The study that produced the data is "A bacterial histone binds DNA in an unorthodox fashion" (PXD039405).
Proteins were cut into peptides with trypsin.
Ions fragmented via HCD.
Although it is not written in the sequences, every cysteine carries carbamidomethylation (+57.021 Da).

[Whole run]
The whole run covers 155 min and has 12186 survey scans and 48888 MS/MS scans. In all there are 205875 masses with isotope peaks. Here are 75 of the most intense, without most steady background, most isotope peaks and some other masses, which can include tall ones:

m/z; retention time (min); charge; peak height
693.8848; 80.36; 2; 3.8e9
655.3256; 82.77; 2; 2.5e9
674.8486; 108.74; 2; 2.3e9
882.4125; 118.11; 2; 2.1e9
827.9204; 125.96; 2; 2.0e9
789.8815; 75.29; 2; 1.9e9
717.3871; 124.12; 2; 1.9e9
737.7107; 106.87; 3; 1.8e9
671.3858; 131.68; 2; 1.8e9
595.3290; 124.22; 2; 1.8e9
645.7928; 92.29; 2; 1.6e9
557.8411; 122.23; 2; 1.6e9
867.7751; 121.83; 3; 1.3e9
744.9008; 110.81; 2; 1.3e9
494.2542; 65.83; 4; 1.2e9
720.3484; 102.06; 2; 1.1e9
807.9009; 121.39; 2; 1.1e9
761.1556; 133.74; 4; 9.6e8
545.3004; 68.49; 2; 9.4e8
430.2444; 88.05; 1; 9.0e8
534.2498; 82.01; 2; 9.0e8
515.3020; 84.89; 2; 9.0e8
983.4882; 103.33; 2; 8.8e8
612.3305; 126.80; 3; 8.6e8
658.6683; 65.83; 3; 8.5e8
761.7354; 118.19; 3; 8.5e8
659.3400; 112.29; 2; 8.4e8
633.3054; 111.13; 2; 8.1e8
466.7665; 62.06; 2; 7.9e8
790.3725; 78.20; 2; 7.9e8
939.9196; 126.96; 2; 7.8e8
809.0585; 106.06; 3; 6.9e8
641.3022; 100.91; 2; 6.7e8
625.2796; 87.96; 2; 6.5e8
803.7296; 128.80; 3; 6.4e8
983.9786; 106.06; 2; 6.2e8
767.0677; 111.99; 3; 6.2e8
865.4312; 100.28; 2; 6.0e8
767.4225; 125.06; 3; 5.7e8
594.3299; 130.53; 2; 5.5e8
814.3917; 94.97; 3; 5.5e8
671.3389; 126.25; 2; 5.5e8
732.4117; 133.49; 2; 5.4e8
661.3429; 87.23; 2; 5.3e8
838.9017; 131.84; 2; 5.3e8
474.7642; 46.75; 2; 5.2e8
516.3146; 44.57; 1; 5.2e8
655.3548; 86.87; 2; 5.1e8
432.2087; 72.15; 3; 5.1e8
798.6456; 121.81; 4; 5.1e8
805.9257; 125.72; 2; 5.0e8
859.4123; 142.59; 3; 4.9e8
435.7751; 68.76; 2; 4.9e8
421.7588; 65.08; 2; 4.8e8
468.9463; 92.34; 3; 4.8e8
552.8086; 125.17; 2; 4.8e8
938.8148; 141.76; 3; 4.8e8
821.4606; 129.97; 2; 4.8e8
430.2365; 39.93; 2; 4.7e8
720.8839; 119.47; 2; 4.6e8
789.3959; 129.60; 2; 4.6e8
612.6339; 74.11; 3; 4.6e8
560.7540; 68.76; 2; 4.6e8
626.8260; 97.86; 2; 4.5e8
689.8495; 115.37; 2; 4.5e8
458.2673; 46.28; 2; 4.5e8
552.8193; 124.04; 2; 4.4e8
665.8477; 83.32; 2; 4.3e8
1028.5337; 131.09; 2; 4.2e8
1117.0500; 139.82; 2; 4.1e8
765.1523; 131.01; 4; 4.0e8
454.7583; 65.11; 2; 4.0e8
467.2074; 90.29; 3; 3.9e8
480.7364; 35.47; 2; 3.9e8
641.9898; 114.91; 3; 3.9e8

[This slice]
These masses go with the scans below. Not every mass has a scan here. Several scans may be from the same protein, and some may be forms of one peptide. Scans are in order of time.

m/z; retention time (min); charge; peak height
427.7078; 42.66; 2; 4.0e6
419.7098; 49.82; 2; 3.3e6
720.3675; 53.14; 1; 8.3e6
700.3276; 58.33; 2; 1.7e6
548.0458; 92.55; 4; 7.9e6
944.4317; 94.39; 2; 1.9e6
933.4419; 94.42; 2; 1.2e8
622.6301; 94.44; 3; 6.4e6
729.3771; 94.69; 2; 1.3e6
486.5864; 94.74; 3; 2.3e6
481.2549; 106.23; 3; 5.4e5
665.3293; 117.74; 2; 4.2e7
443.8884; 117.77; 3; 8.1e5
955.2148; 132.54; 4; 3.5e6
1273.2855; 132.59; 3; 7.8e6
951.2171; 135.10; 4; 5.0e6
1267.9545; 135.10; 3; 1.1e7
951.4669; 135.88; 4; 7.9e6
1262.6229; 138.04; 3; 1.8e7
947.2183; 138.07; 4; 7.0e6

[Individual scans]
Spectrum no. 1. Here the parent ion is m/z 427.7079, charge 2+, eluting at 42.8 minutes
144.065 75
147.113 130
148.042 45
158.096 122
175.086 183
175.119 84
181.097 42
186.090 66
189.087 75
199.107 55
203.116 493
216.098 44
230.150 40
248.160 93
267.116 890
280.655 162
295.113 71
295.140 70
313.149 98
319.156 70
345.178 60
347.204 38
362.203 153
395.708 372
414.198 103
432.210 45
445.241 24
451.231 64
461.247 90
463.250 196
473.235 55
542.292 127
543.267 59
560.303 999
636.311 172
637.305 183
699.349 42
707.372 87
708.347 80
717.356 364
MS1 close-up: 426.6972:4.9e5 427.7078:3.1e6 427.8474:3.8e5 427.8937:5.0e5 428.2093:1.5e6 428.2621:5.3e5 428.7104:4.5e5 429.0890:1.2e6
Peak annotations: 147.113 -> y1 +K; 248.160 -> y2 +T; 362.203 -> y3 +N; 463.250 -> y4 +T; 560.303 -> y5 +P; 280.655 -> y5^2; 707.372 -> y6 +F; 295.113 -> b2 +M[+15.9949]F; 230.150 -> y2-18; 345.178 -> y3-17; 445.241 -> y4-18; 542.292 -> y5-18; 267.116 -> a2; 395.708 -> prec-64^2; 181.097 -> int PT-18; 199.107 -> int PT; 216.098 -> int TN; 295.140 -> int PTN-18; 313.149 -> int PTN; 414.198 -> int PTNT
Proposed sequence: M[+15.9949]FPTNTK
P(correct): 0.99
Other contenders: none

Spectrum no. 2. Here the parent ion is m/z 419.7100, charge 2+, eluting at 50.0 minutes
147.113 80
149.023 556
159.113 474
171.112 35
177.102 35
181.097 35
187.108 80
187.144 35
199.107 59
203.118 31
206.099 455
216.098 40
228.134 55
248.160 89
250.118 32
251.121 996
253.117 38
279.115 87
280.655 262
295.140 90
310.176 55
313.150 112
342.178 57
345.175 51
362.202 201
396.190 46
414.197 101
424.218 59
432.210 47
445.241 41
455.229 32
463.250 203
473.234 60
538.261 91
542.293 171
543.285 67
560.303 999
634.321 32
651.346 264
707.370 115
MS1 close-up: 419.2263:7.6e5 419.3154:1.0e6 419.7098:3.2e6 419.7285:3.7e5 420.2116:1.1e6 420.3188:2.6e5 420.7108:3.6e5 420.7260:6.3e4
Against scan 1, this peptide measures about 16.00 Da lighter. Shared peaks include that scan's y1, y2, y3, y4, y5, y5^2 and y6. Shifted by that mass: scan 1's b2 to 279.115.
Peak annotations: 147.113 -> y1 +K; 248.160 -> y2 +T; 362.202 -> y3 +N; 463.250 -> y4 +T; 560.303 -> y5 +P; 280.655 -> y5^2; 707.370 -> y6 +F; 279.115 -> b2 +MF; 345.175 -> y3-17; 445.241 -> y4-18; 542.293 -> y5-18; 251.121 -> a2; 171.112 -> int PT-28; 181.097 -> int PT-18; 199.107 -> int PT; 216.098 -> int TN; 295.140 -> int PTN-18; 313.150 -> int PTN; 414.197 -> int PTNT
Proposed sequence: MFPTNTK
P(correct): 0.99
Other contenders: none

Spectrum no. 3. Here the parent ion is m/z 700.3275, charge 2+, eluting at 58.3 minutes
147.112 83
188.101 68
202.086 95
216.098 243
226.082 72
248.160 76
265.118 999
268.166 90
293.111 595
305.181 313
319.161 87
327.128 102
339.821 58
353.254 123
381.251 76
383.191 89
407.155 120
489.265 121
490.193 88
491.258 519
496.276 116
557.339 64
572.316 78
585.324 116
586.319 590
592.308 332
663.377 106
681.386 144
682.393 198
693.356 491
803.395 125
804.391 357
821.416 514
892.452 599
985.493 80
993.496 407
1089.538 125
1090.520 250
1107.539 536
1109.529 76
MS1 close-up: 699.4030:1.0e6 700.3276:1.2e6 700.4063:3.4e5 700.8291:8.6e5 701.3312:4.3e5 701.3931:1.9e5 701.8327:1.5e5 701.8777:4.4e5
Peak annotations: 147.112 -> y1 +K; 248.160 -> y2 +T; 305.181 -> y3 +G; 491.258 -> y4 +W; 592.308 -> y5 +T; 693.356 -> y6 +T; 821.416 -> y7 +Q; 892.452 -> y8 +A; 993.496 -> y9 +T; 1107.539 -> y10 +N; 293.111 -> b2 +YE; 407.155 -> b3 +N; 803.395 -> y7-18; 804.391 -> y7-17; 1089.538 -> y10-18; 1090.520 -> y10-17; 490.193 -> b4-18; 265.118 -> a2; 188.101 -> int NT-28; 216.098 -> int NT
Proposed sequence: YENTAQTTWGTK
P(correct): 0.99
Other contenders: none

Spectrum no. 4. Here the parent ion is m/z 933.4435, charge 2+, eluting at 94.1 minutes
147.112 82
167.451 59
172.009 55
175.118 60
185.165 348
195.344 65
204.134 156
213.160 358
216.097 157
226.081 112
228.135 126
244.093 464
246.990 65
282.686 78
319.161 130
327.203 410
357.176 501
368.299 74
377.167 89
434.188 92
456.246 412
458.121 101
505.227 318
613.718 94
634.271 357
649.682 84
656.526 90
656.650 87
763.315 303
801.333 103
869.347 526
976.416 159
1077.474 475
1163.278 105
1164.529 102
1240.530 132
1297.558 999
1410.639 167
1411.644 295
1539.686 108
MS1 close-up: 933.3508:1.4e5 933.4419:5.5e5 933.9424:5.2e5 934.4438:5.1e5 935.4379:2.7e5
Peak annotations: 147.112 -> y1 +K; 204.134 -> y2 +G; 319.161 -> y3 +D; 434.188 -> y4 +D; 505.227 -> y5 +A; 634.271 -> y6 +E; 763.315 -> y7 +E; 976.416 -> y9 +NV; 1077.474 -> y10 +T; 1240.530 -> y11 +Y; 1297.558 -> y12 +G; 1410.639 -> y13 +L; 1539.686 -> y14 +E; 213.160 -> b2 +VL; 327.203 -> b3 +N; 456.246 -> b4 +E; 185.165 -> a2; 216.097 -> int TN; 226.081 -> int NE-18; 228.135 -> int LN; 244.093 -> int NE; 357.176 -> int LNE
Proposed sequence: VLNELGYTNVEEADDGK
P(correct): 0.99
Other contenders: none

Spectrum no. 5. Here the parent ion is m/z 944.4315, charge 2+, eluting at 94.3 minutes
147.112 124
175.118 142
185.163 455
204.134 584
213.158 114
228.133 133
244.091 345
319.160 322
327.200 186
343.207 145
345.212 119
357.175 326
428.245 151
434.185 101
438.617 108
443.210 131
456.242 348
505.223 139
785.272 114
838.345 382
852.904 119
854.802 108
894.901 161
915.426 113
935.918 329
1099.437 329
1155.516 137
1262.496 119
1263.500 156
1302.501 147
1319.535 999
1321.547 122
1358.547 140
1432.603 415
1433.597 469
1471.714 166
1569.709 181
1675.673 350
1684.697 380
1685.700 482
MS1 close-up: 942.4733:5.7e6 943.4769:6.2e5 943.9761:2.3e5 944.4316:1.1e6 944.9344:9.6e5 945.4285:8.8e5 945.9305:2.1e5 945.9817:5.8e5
Against scan 4, this peptide measures about 21.98 Da heavier. The peaks in common include scan 4's b2, b3, b4, y1, y2, y3, y4 and y5. Moved by the same mass: that scan's y10 to 1099.437, y11 to 1262.496, y12 to 1319.535, y13 to 1432.603.
Peak annotations: 147.112 -> y1 +K; 204.134 -> y2 +G; 319.160 -> y3 +D; 434.185 -> y4 +D; 505.223 -> y5 +A; 785.272 -> y7 +E[+21.9819]E; 1099.437 -> y10 +TNV; 1262.496 -> y11 +Y; 1319.535 -> y12 +G; 1432.603 -> y13 +L; 1675.673 -> y15 +NE; 838.345 -> y15^2; 894.901 -> y16^2 +L; 213.158 -> b2 +VL; 327.200 -> b3 +N; 456.242 -> b4 +E; 1569.709 -> b14; 1684.697 -> b15 +D; 1302.501 -> y12-17; 185.163 -> a2; 428.245 -> a4; 935.918 -> prec-17^2; 228.133 -> int LN; 244.091 -> int NE; 357.175 -> int LNE; 1263.500 -> y11 iso1; 1433.597 -> y13 iso1; 1685.700 -> b15 iso1
Proposed sequence: VLNELGYTNVEEADDGK + a sodium ion in place of a proton (+21.982 Da) (site open)
P(correct): 0.90
Other contenders: none

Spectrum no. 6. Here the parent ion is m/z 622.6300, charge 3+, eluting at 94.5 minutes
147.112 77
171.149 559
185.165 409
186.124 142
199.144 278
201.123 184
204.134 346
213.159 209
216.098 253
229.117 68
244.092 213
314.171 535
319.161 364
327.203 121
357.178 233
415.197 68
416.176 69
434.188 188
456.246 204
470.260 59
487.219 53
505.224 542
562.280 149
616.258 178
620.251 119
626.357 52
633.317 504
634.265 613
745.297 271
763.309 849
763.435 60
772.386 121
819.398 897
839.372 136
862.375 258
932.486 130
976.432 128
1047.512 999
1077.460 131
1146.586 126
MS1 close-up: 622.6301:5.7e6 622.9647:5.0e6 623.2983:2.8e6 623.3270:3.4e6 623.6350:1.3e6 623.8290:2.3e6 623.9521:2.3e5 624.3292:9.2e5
Same neutral mass as scan 4, in a different charge state and at about the same time. Shared peaks include scan 4's y2, y3, y4, y5, y6, y7, y9 and y10.
Peak annotations: 147.112 -> y1 +K; 204.134 -> y2 +G; 319.161 -> y3 +D; 434.188 -> y4 +D; 505.224 -> y5 +A; 634.265 -> y6 +E; 763.309 -> y7 +E; 862.375 -> y8 +V; 976.432 -> y9 +N; 1077.460 -> y10 +T; 213.159 -> b2 +VL; 327.203 -> b3 +N; 456.246 -> b4 +E; 626.357 -> b6 +LG; 186.124 -> y2-18; 416.176 -> y4-18; 487.219 -> y5-18; 616.258 -> y6-18; 745.297 -> y7-18; 772.386 -> b7-17; 185.165 -> a2; 201.123 -> int VE-28; 216.098 -> int TN; 229.117 -> int VE; 244.092 -> int NE; 357.178 -> int LNE; 470.260 -> int LNEL
Proposed sequence: VLNELGYTNVEEADDGK
P(correct): 0.99
Other contenders: none
Likely interfering peptide: VVDIWAQTADK [z=2] - 199.144 -> b2; 314.171 -> b3; 562.280 -> y5; 633.317 -> y6; 819.398 -> y7; 932.486 -> y8; 1047.512 -> y9

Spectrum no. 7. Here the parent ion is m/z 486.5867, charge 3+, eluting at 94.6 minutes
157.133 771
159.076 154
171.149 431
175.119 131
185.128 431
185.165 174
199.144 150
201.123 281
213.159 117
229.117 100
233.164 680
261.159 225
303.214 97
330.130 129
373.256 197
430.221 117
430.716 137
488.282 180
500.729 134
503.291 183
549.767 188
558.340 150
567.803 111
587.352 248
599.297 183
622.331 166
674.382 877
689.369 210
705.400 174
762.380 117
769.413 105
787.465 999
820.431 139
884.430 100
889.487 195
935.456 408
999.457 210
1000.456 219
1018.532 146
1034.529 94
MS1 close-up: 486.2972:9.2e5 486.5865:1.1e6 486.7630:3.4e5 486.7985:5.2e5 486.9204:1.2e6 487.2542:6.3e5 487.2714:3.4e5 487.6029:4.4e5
Peak annotations: 303.214 -> y2 +RK; 622.331 -> y5 +ATM[+15.9949]; 769.413 -> y6 +F; 884.430 -> y7 +D; 999.457 -> y8 +D; 549.767 -> y9^2 +V; 599.297 -> y10^2 +V; 261.159 -> b2 +FL; 558.340 -> y5-64; 705.400 -> y6-64; 820.431 -> y7-64; 935.456 -> y8-64; 1034.529 -> y9-64; 233.164 -> a2; 1000.456 -> y8 iso1
Proposed sequence: FLVVDDFATM[+15.9949]RK
P(correct): 0.99
Other contenders: none
Likely interfering peptide: AILSVDVVR [z=2] - 175.119 -> y1; 185.128 -> b2; 373.256 -> y3; 488.282 -> y4; 587.352 -> y5; 674.382 -> y6; 787.465 -> y7

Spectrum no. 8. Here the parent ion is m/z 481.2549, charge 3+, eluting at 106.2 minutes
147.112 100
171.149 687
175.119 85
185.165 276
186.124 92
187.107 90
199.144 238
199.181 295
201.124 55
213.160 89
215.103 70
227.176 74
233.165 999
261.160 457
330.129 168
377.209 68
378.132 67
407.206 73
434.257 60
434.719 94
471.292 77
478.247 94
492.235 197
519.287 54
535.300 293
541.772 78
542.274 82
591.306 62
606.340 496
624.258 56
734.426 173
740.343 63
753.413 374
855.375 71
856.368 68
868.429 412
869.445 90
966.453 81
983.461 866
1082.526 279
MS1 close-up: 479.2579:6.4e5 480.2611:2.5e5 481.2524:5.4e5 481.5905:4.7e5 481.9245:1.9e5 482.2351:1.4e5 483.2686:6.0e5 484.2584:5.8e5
Relative to scan 7, this peptide measures about 16.00 Da lighter. The peaks in common include scan 7's b2. Moved by the same mass, divided by the ion's charge: that scan's y5 to 606.340, y6 to 753.413, y7 to 868.429, y8 to 983.461, y9^2 to 541.772.
Peak annotations: 147.112 -> y1 +K; 434.257 -> y3 +MR; 535.300 -> y4 +T; 606.340 -> y5 +A; 753.413 -> y6 +F; 377.209 -> y6^2; 868.429 -> y7 +D; 434.719 -> y7^2; 983.461 -> y8 +D; 492.235 -> y8^2; 1082.526 -> y9 +V; 541.772 -> y9^2; 591.306 -> y10^2 +V; 261.160 -> b2 +FL; 966.453 -> y8-17; 233.165 -> a2; 171.149 -> int VV-28; 185.165 -> int LV-28; 187.107 -> int VD-28; 199.144 -> int VV; 213.160 -> int LV; 215.103 -> int VD; 330.129 -> int VDD; 378.132 -> int DDF; 542.274 -> y9^2 iso1
Proposed sequence: FLVVDDFATMRK
P(correct): 0.99
Other contenders: none

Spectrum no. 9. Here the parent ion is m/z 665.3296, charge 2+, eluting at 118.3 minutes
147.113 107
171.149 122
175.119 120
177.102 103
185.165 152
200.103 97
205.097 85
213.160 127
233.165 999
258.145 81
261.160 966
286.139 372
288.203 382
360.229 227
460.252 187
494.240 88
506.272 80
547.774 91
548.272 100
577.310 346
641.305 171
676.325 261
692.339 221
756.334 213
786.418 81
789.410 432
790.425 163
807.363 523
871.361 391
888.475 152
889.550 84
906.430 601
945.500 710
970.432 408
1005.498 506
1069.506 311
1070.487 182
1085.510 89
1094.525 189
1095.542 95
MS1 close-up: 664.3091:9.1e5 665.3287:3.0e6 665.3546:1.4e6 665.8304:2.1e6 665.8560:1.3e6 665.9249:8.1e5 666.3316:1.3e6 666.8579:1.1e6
Against scan 7, this peptide measures about 128.09 Da lighter. Shared peaks include scan 7's b2. Shifted by that mass: that scan's y2 to 175.119 (y1 here), y5 to 494.240 (y4 here), y6 to 641.305 (y5 here), y7 to 756.334 (y6 here), y8 to 871.361 (y7 here).
Peak annotations: 175.119 -> y1 +R; 494.240 -> y4 +ATM[+15.9949]; 641.305 -> y5 +F; 756.334 -> y6 +D; 871.361 -> y7 +D; 970.432 -> y8 +V; 1069.506 -> y9 +V; 261.160 -> b2 +FL; 360.229 -> b3 +V; 577.310 -> y5-64; 692.339 -> y6-64; 807.363 -> y7-64; 906.430 -> y8-64; 1005.498 -> y9-64; 233.165 -> a2
Proposed sequence: FLVVDDFATM[+15.9949]R
P(correct): 0.98
Other contenders: none
Likely interfering peptide: GDLVGVITDGDIR [z=2] - 286.139 -> b3; 288.203 -> y2; 460.252 -> y4; 676.325 -> y6; 789.410 -> y7; 888.475 -> y8; 945.500 -> y9

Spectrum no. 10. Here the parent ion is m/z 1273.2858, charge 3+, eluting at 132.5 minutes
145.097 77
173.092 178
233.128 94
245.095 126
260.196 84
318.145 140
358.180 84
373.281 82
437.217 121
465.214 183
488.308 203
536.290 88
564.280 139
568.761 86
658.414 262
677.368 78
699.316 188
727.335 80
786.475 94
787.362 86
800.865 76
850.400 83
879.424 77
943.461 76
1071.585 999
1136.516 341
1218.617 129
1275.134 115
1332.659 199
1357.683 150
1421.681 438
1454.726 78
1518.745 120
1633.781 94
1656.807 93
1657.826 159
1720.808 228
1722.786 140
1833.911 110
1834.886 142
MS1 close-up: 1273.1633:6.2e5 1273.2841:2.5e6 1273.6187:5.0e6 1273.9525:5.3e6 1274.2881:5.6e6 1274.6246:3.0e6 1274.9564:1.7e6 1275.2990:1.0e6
Peak annotations: 260.196 -> y2 +LK; 373.281 -> y3 +L; 488.308 -> y4 +D; 658.414 -> y6 +GI; 786.475 -> y7 +Q; 1071.585 -> y10 +PGM; 536.290 -> y10^2; 1218.617 -> y11 +M[+15.9949]; 1332.659 -> y12 +N; 1633.781 -> y14 +DW; 1720.808 -> y15 +S; 1833.911 -> y16 +I; 173.092 -> b2 +TA; 1421.681 -> b14; 1518.745 -> b15 +P; 943.461 -> b18^2 +YGF; 1656.807 -> y15-64; 1357.683 -> b14-64; 145.097 -> a2; 245.095 -> int PM[+15.9949]; 318.145 -> int PYG; 358.180 -> int LPM[+15.9949]; 465.214 -> int PYGF; 564.280 -> int PYGFV; 677.368 -> int PYGFVI
Proposed sequence: TALPM[+15.9949]IQAAHDAGQPYGFVISDWNM[+15.9949]PGMQGIDLLK
P(correct): 0.90
Other contenders: none

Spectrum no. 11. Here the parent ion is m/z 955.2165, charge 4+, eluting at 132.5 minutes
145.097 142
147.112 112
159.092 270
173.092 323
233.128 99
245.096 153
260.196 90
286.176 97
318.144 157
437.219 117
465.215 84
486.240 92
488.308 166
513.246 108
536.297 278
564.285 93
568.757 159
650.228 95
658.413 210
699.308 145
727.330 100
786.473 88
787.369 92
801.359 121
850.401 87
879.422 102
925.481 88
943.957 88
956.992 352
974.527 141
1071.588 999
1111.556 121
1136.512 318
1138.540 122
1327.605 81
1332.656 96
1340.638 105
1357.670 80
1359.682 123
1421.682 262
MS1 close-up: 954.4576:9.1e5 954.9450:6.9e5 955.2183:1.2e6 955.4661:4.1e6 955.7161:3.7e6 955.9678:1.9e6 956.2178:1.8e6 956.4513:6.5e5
Same neutral mass as scan 10, in a different charge state and at about the same time. Recurring here: scan 10's b14, y2, y4, y6, y7, y10, y10^2 and y12.
Peak annotations: 147.112 -> y1 +K; 260.196 -> y2 +L; 488.308 -> y4 +DL; 658.413 -> y6 +GI; 786.473 -> y7 +Q; 974.527 -> y9 +GM; 1071.588 -> y10 +P; 536.297 -> y10^2; 1332.656 -> y12 +NM[+15.9949]; 173.092 -> b2 +TA; 286.176 -> b3 +L; 1421.682 -> b14; 145.097 -> a2; 245.096 -> int PM[+15.9949]; 318.144 -> int PYG; 465.215 -> int PYGF; 486.240 -> int PM[+15.9949]IQ; 564.285 -> int PYGFV; 159.092 -> imm W
Proposed sequence: TALPM[+15.9949]IQAAHDAGQPYGFVISDWNM[+15.9949]PGMQGIDLLK
P(correct): 0.90
Other contenders: none

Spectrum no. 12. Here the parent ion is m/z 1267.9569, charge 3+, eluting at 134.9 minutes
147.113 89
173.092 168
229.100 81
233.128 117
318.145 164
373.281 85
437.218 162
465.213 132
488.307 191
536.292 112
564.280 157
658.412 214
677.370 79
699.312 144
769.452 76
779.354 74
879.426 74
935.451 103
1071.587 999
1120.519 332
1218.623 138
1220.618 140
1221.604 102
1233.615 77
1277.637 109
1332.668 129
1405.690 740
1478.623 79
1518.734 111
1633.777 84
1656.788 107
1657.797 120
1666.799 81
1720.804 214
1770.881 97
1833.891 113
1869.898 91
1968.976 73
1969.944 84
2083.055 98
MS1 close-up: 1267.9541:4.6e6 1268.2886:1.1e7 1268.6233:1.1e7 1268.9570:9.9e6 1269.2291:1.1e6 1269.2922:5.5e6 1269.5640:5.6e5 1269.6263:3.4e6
Relative to scan 10, this peptide measures about 15.99 Da lighter. Shared peaks include scan 10's y4, y6, y10, y11, y12, y14, y15 and y16. Moved by the same mass, divided by the ion's charge: scan 10's b14 to 1405.690, b18^2 to 935.451.
Peak annotations: 147.113 -> y1 +K; 373.281 -> y3 +LL; 488.307 -> y4 +D; 658.412 -> y6 +GI; 1071.587 -> y10; 1218.623 -> y11 +M[+15.9949]; 1332.668 -> y12 +N; 1518.734 -> y13 +W; 1633.777 -> y14 +D; 1720.804 -> y15 +S; 1833.891 -> y16 +I; 173.092 -> b2 +TA; 1220.618 -> b12; 1277.637 -> b13 +G; 1405.690 -> b14 +Q; 1869.898 -> b18; 935.451 -> b18^2; 1968.976 -> b19 +V; 769.452 -> y7-17; 229.100 -> int PM; 318.145 -> int PYG; 465.213 -> int PYGF; 564.280 -> int PYGFV; 677.370 -> int PYGFVI
Proposed sequence: TALPMIQAAHDAGQPYGFVISDWNM[+15.9949]PGMQGIDLLK
P(correct): 0.90
Other contenders: none

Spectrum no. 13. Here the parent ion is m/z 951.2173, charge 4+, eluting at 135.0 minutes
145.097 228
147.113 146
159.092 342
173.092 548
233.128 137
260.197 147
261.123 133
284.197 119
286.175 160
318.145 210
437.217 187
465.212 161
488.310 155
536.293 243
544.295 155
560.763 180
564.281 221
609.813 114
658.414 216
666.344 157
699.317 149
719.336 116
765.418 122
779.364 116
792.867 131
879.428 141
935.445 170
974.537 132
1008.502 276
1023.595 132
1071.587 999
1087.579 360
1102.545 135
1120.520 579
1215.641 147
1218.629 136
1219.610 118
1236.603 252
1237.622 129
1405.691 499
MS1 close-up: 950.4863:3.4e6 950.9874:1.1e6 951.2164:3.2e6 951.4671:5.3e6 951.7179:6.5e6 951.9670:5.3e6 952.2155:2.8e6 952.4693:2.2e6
The same neutral mass as scan 12, at another charge and at about the same time. Recurring here: that scan's b2, b14, b18^2, y1, y4, y6, y10 and y11.
Peak annotations: 147.113 -> y1 +K; 260.197 -> y2 +L; 488.310 -> y4 +DL; 658.414 -> y6 +GI; 974.537 -> y9 +GMQ; 1071.587 -> y10 +P; 536.293 -> y10^2; 1218.629 -> y11 +M[+15.9949]; 609.813 -> y11^2; 173.092 -> b2 +TA; 286.175 -> b3 +L; 1405.691 -> b14; 935.445 -> b18^2; 145.097 -> a2; 233.128 -> int PY-28; 261.123 -> int PY; 318.145 -> int PYG; 465.212 -> int PYGF; 564.281 -> int PYGFV; 159.092 -> imm W
Proposed sequence: TALPMIQAAHDAGQPYGFVISDWNM[+15.9949]PGMQGIDLLK
P(correct): 0.60
Other contenders: TALPMIQAAHDAGQPYGFVISDWNMPGM[+15.9949]QGIDLLK (confidence 0.30)

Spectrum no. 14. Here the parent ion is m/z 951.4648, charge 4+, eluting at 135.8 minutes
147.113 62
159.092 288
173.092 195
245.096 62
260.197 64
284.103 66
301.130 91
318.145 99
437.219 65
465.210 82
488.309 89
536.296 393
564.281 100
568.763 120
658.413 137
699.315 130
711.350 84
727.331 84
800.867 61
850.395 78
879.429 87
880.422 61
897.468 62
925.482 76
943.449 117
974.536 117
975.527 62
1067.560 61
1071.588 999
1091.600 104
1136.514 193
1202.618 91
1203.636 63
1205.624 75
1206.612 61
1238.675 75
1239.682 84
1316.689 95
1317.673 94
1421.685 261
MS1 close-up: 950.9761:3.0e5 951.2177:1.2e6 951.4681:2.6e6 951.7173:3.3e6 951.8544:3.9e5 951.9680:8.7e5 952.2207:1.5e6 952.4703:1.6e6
Peak annotations: 147.113 -> y1 +K; 260.197 -> y2 +L; 488.309 -> y4 +DL; 658.413 -> y6 +GI; 974.536 -> y9 +GMQ; 1071.588 -> y10 +P; 536.296 -> y10^2; 1202.618 -> y11 +M; 173.092 -> b2 +TA; 1421.685 -> b14; 711.350 -> b14^2; 943.449 -> b18^2; 245.096 -> int PM[+15.9949]; 301.130 -> int WN; 318.145 -> int PYG; 465.210 -> int PYGF; 564.281 -> int PYGFV; 159.092 -> imm W
Proposed sequence: TALPM[+15.9949]IQAAHDAGQPYGFVISDWNMPGMQGIDLLK as its M+1 isotope
P(correct): 0.55
Other contenders: TALPM[+15.9949]IQAAHDAGQPYGFVISDWN[+0.9840]MPGMQGIDLLK (confidence 0.35)

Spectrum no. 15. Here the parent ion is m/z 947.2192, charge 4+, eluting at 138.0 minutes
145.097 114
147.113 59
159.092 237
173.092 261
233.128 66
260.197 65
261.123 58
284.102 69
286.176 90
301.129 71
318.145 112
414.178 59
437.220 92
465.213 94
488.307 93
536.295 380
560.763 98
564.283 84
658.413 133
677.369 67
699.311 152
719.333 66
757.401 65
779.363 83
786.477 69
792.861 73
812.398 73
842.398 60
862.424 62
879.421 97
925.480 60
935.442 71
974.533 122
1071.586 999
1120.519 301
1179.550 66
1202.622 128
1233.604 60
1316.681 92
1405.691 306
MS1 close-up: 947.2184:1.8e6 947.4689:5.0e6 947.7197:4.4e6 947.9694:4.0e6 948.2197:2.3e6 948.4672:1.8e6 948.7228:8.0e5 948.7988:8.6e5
Relative to scan 12, the neutral mass is about 16.00 Da lighter. The peaks in common include that scan's b2, b14, b18^2, y1, y4, y6 and y10. Shifted by that mass: scan 12's y11 to 1202.622, y12 to 1316.681.
Peak annotations: 147.113 -> y1 +K; 260.197 -> y2 +L; 488.307 -> y4 +DL; 658.413 -> y6 +GI; 786.477 -> y7 +Q; 974.533 -> y9 +GM; 1071.586 -> y10 +P; 536.295 -> y10^2; 1202.622 -> y11 +M; 1316.681 -> y12 +N; 173.092 -> b2 +TA; 286.176 -> b3 +L; 1405.691 -> b14; 935.442 -> b18^2; 145.097 -> a2; 233.128 -> int PY-28; 261.123 -> int PY; 301.129 -> int WN; 318.145 -> int PYG; 414.178 -> int PGMQ; 465.213 -> int PYGF; 564.283 -> int PYGFV; 677.369 -> int PYGFVI; 159.092 -> imm W
Proposed sequence: TALPMIQAAHDAGQPYGFVISDWNMPGMQGIDLLK
P(correct): 0.90
Other contenders: none

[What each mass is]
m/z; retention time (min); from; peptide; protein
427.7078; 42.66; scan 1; M[+15.9949]FPTNTK; cheY
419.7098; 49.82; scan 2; MFPTNTK; cheY
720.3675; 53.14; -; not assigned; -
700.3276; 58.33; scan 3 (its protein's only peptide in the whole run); YENTAQTTWGTK; Glycosyltransferase RgtA/B/C/D-like domain-containing protein (Q6MJC2) (rests on one peptide)
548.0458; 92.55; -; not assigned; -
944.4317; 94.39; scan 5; VLNELGYTNVEEADDGK, carrying a sodium ion in place of a proton (+21.982 Da) at an undetermined site; cheY
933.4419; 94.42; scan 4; VLNELGYTNVEEADDGK; cheY
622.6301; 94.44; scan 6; VLNELGYTNVEEADDGK; cheY
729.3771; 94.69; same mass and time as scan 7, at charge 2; FLVVDDFATM[+15.9949]RK; cheY
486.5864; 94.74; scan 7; FLVVDDFATM[+15.9949]RK; cheY
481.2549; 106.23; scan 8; FLVVDDFATMRK; cheY
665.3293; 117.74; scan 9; FLVVDDFATM[+15.9949]R; cheY
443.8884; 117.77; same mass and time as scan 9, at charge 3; FLVVDDFATM[+15.9949]R; cheY
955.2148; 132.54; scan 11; TALPM[+15.9949]IQAAHDAGQPYGFVISDWNM[+15.9949]PGMQGIDLLK; cheY
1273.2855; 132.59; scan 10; TALPM[+15.9949]IQAAHDAGQPYGFVISDWNM[+15.9949]PGMQGIDLLK; cheY
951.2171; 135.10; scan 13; TALPMIQAAHDAGQPYGFVISDWNM[+15.9949]PGMQGIDLLK (site uncertain); cheY
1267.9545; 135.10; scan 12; TALPMIQAAHDAGQPYGFVISDWNM[+15.9949]PGMQGIDLLK; cheY
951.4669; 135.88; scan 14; TALPM[+15.9949]IQAAHDAGQPYGFVISDWNMPGMQGIDLLK as its M+1 isotope (uncertain); cheY
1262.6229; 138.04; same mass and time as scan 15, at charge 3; TALPMIQAAHDAGQPYGFVISDWNMPGMQGIDLLK; cheY
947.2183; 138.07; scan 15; TALPMIQAAHDAGQPYGFVISDWNMPGMQGIDLLK; cheY

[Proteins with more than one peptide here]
- Scans 1, 2, 4, 5, 6, 7, 8, 9, 10, 11, 12, 13, 14 and 15: 5 peptides of Chemotaxis protein CheY (cheY, Q6MM23). These scans cover residues 14-32 and 37-88 of its 154 residues.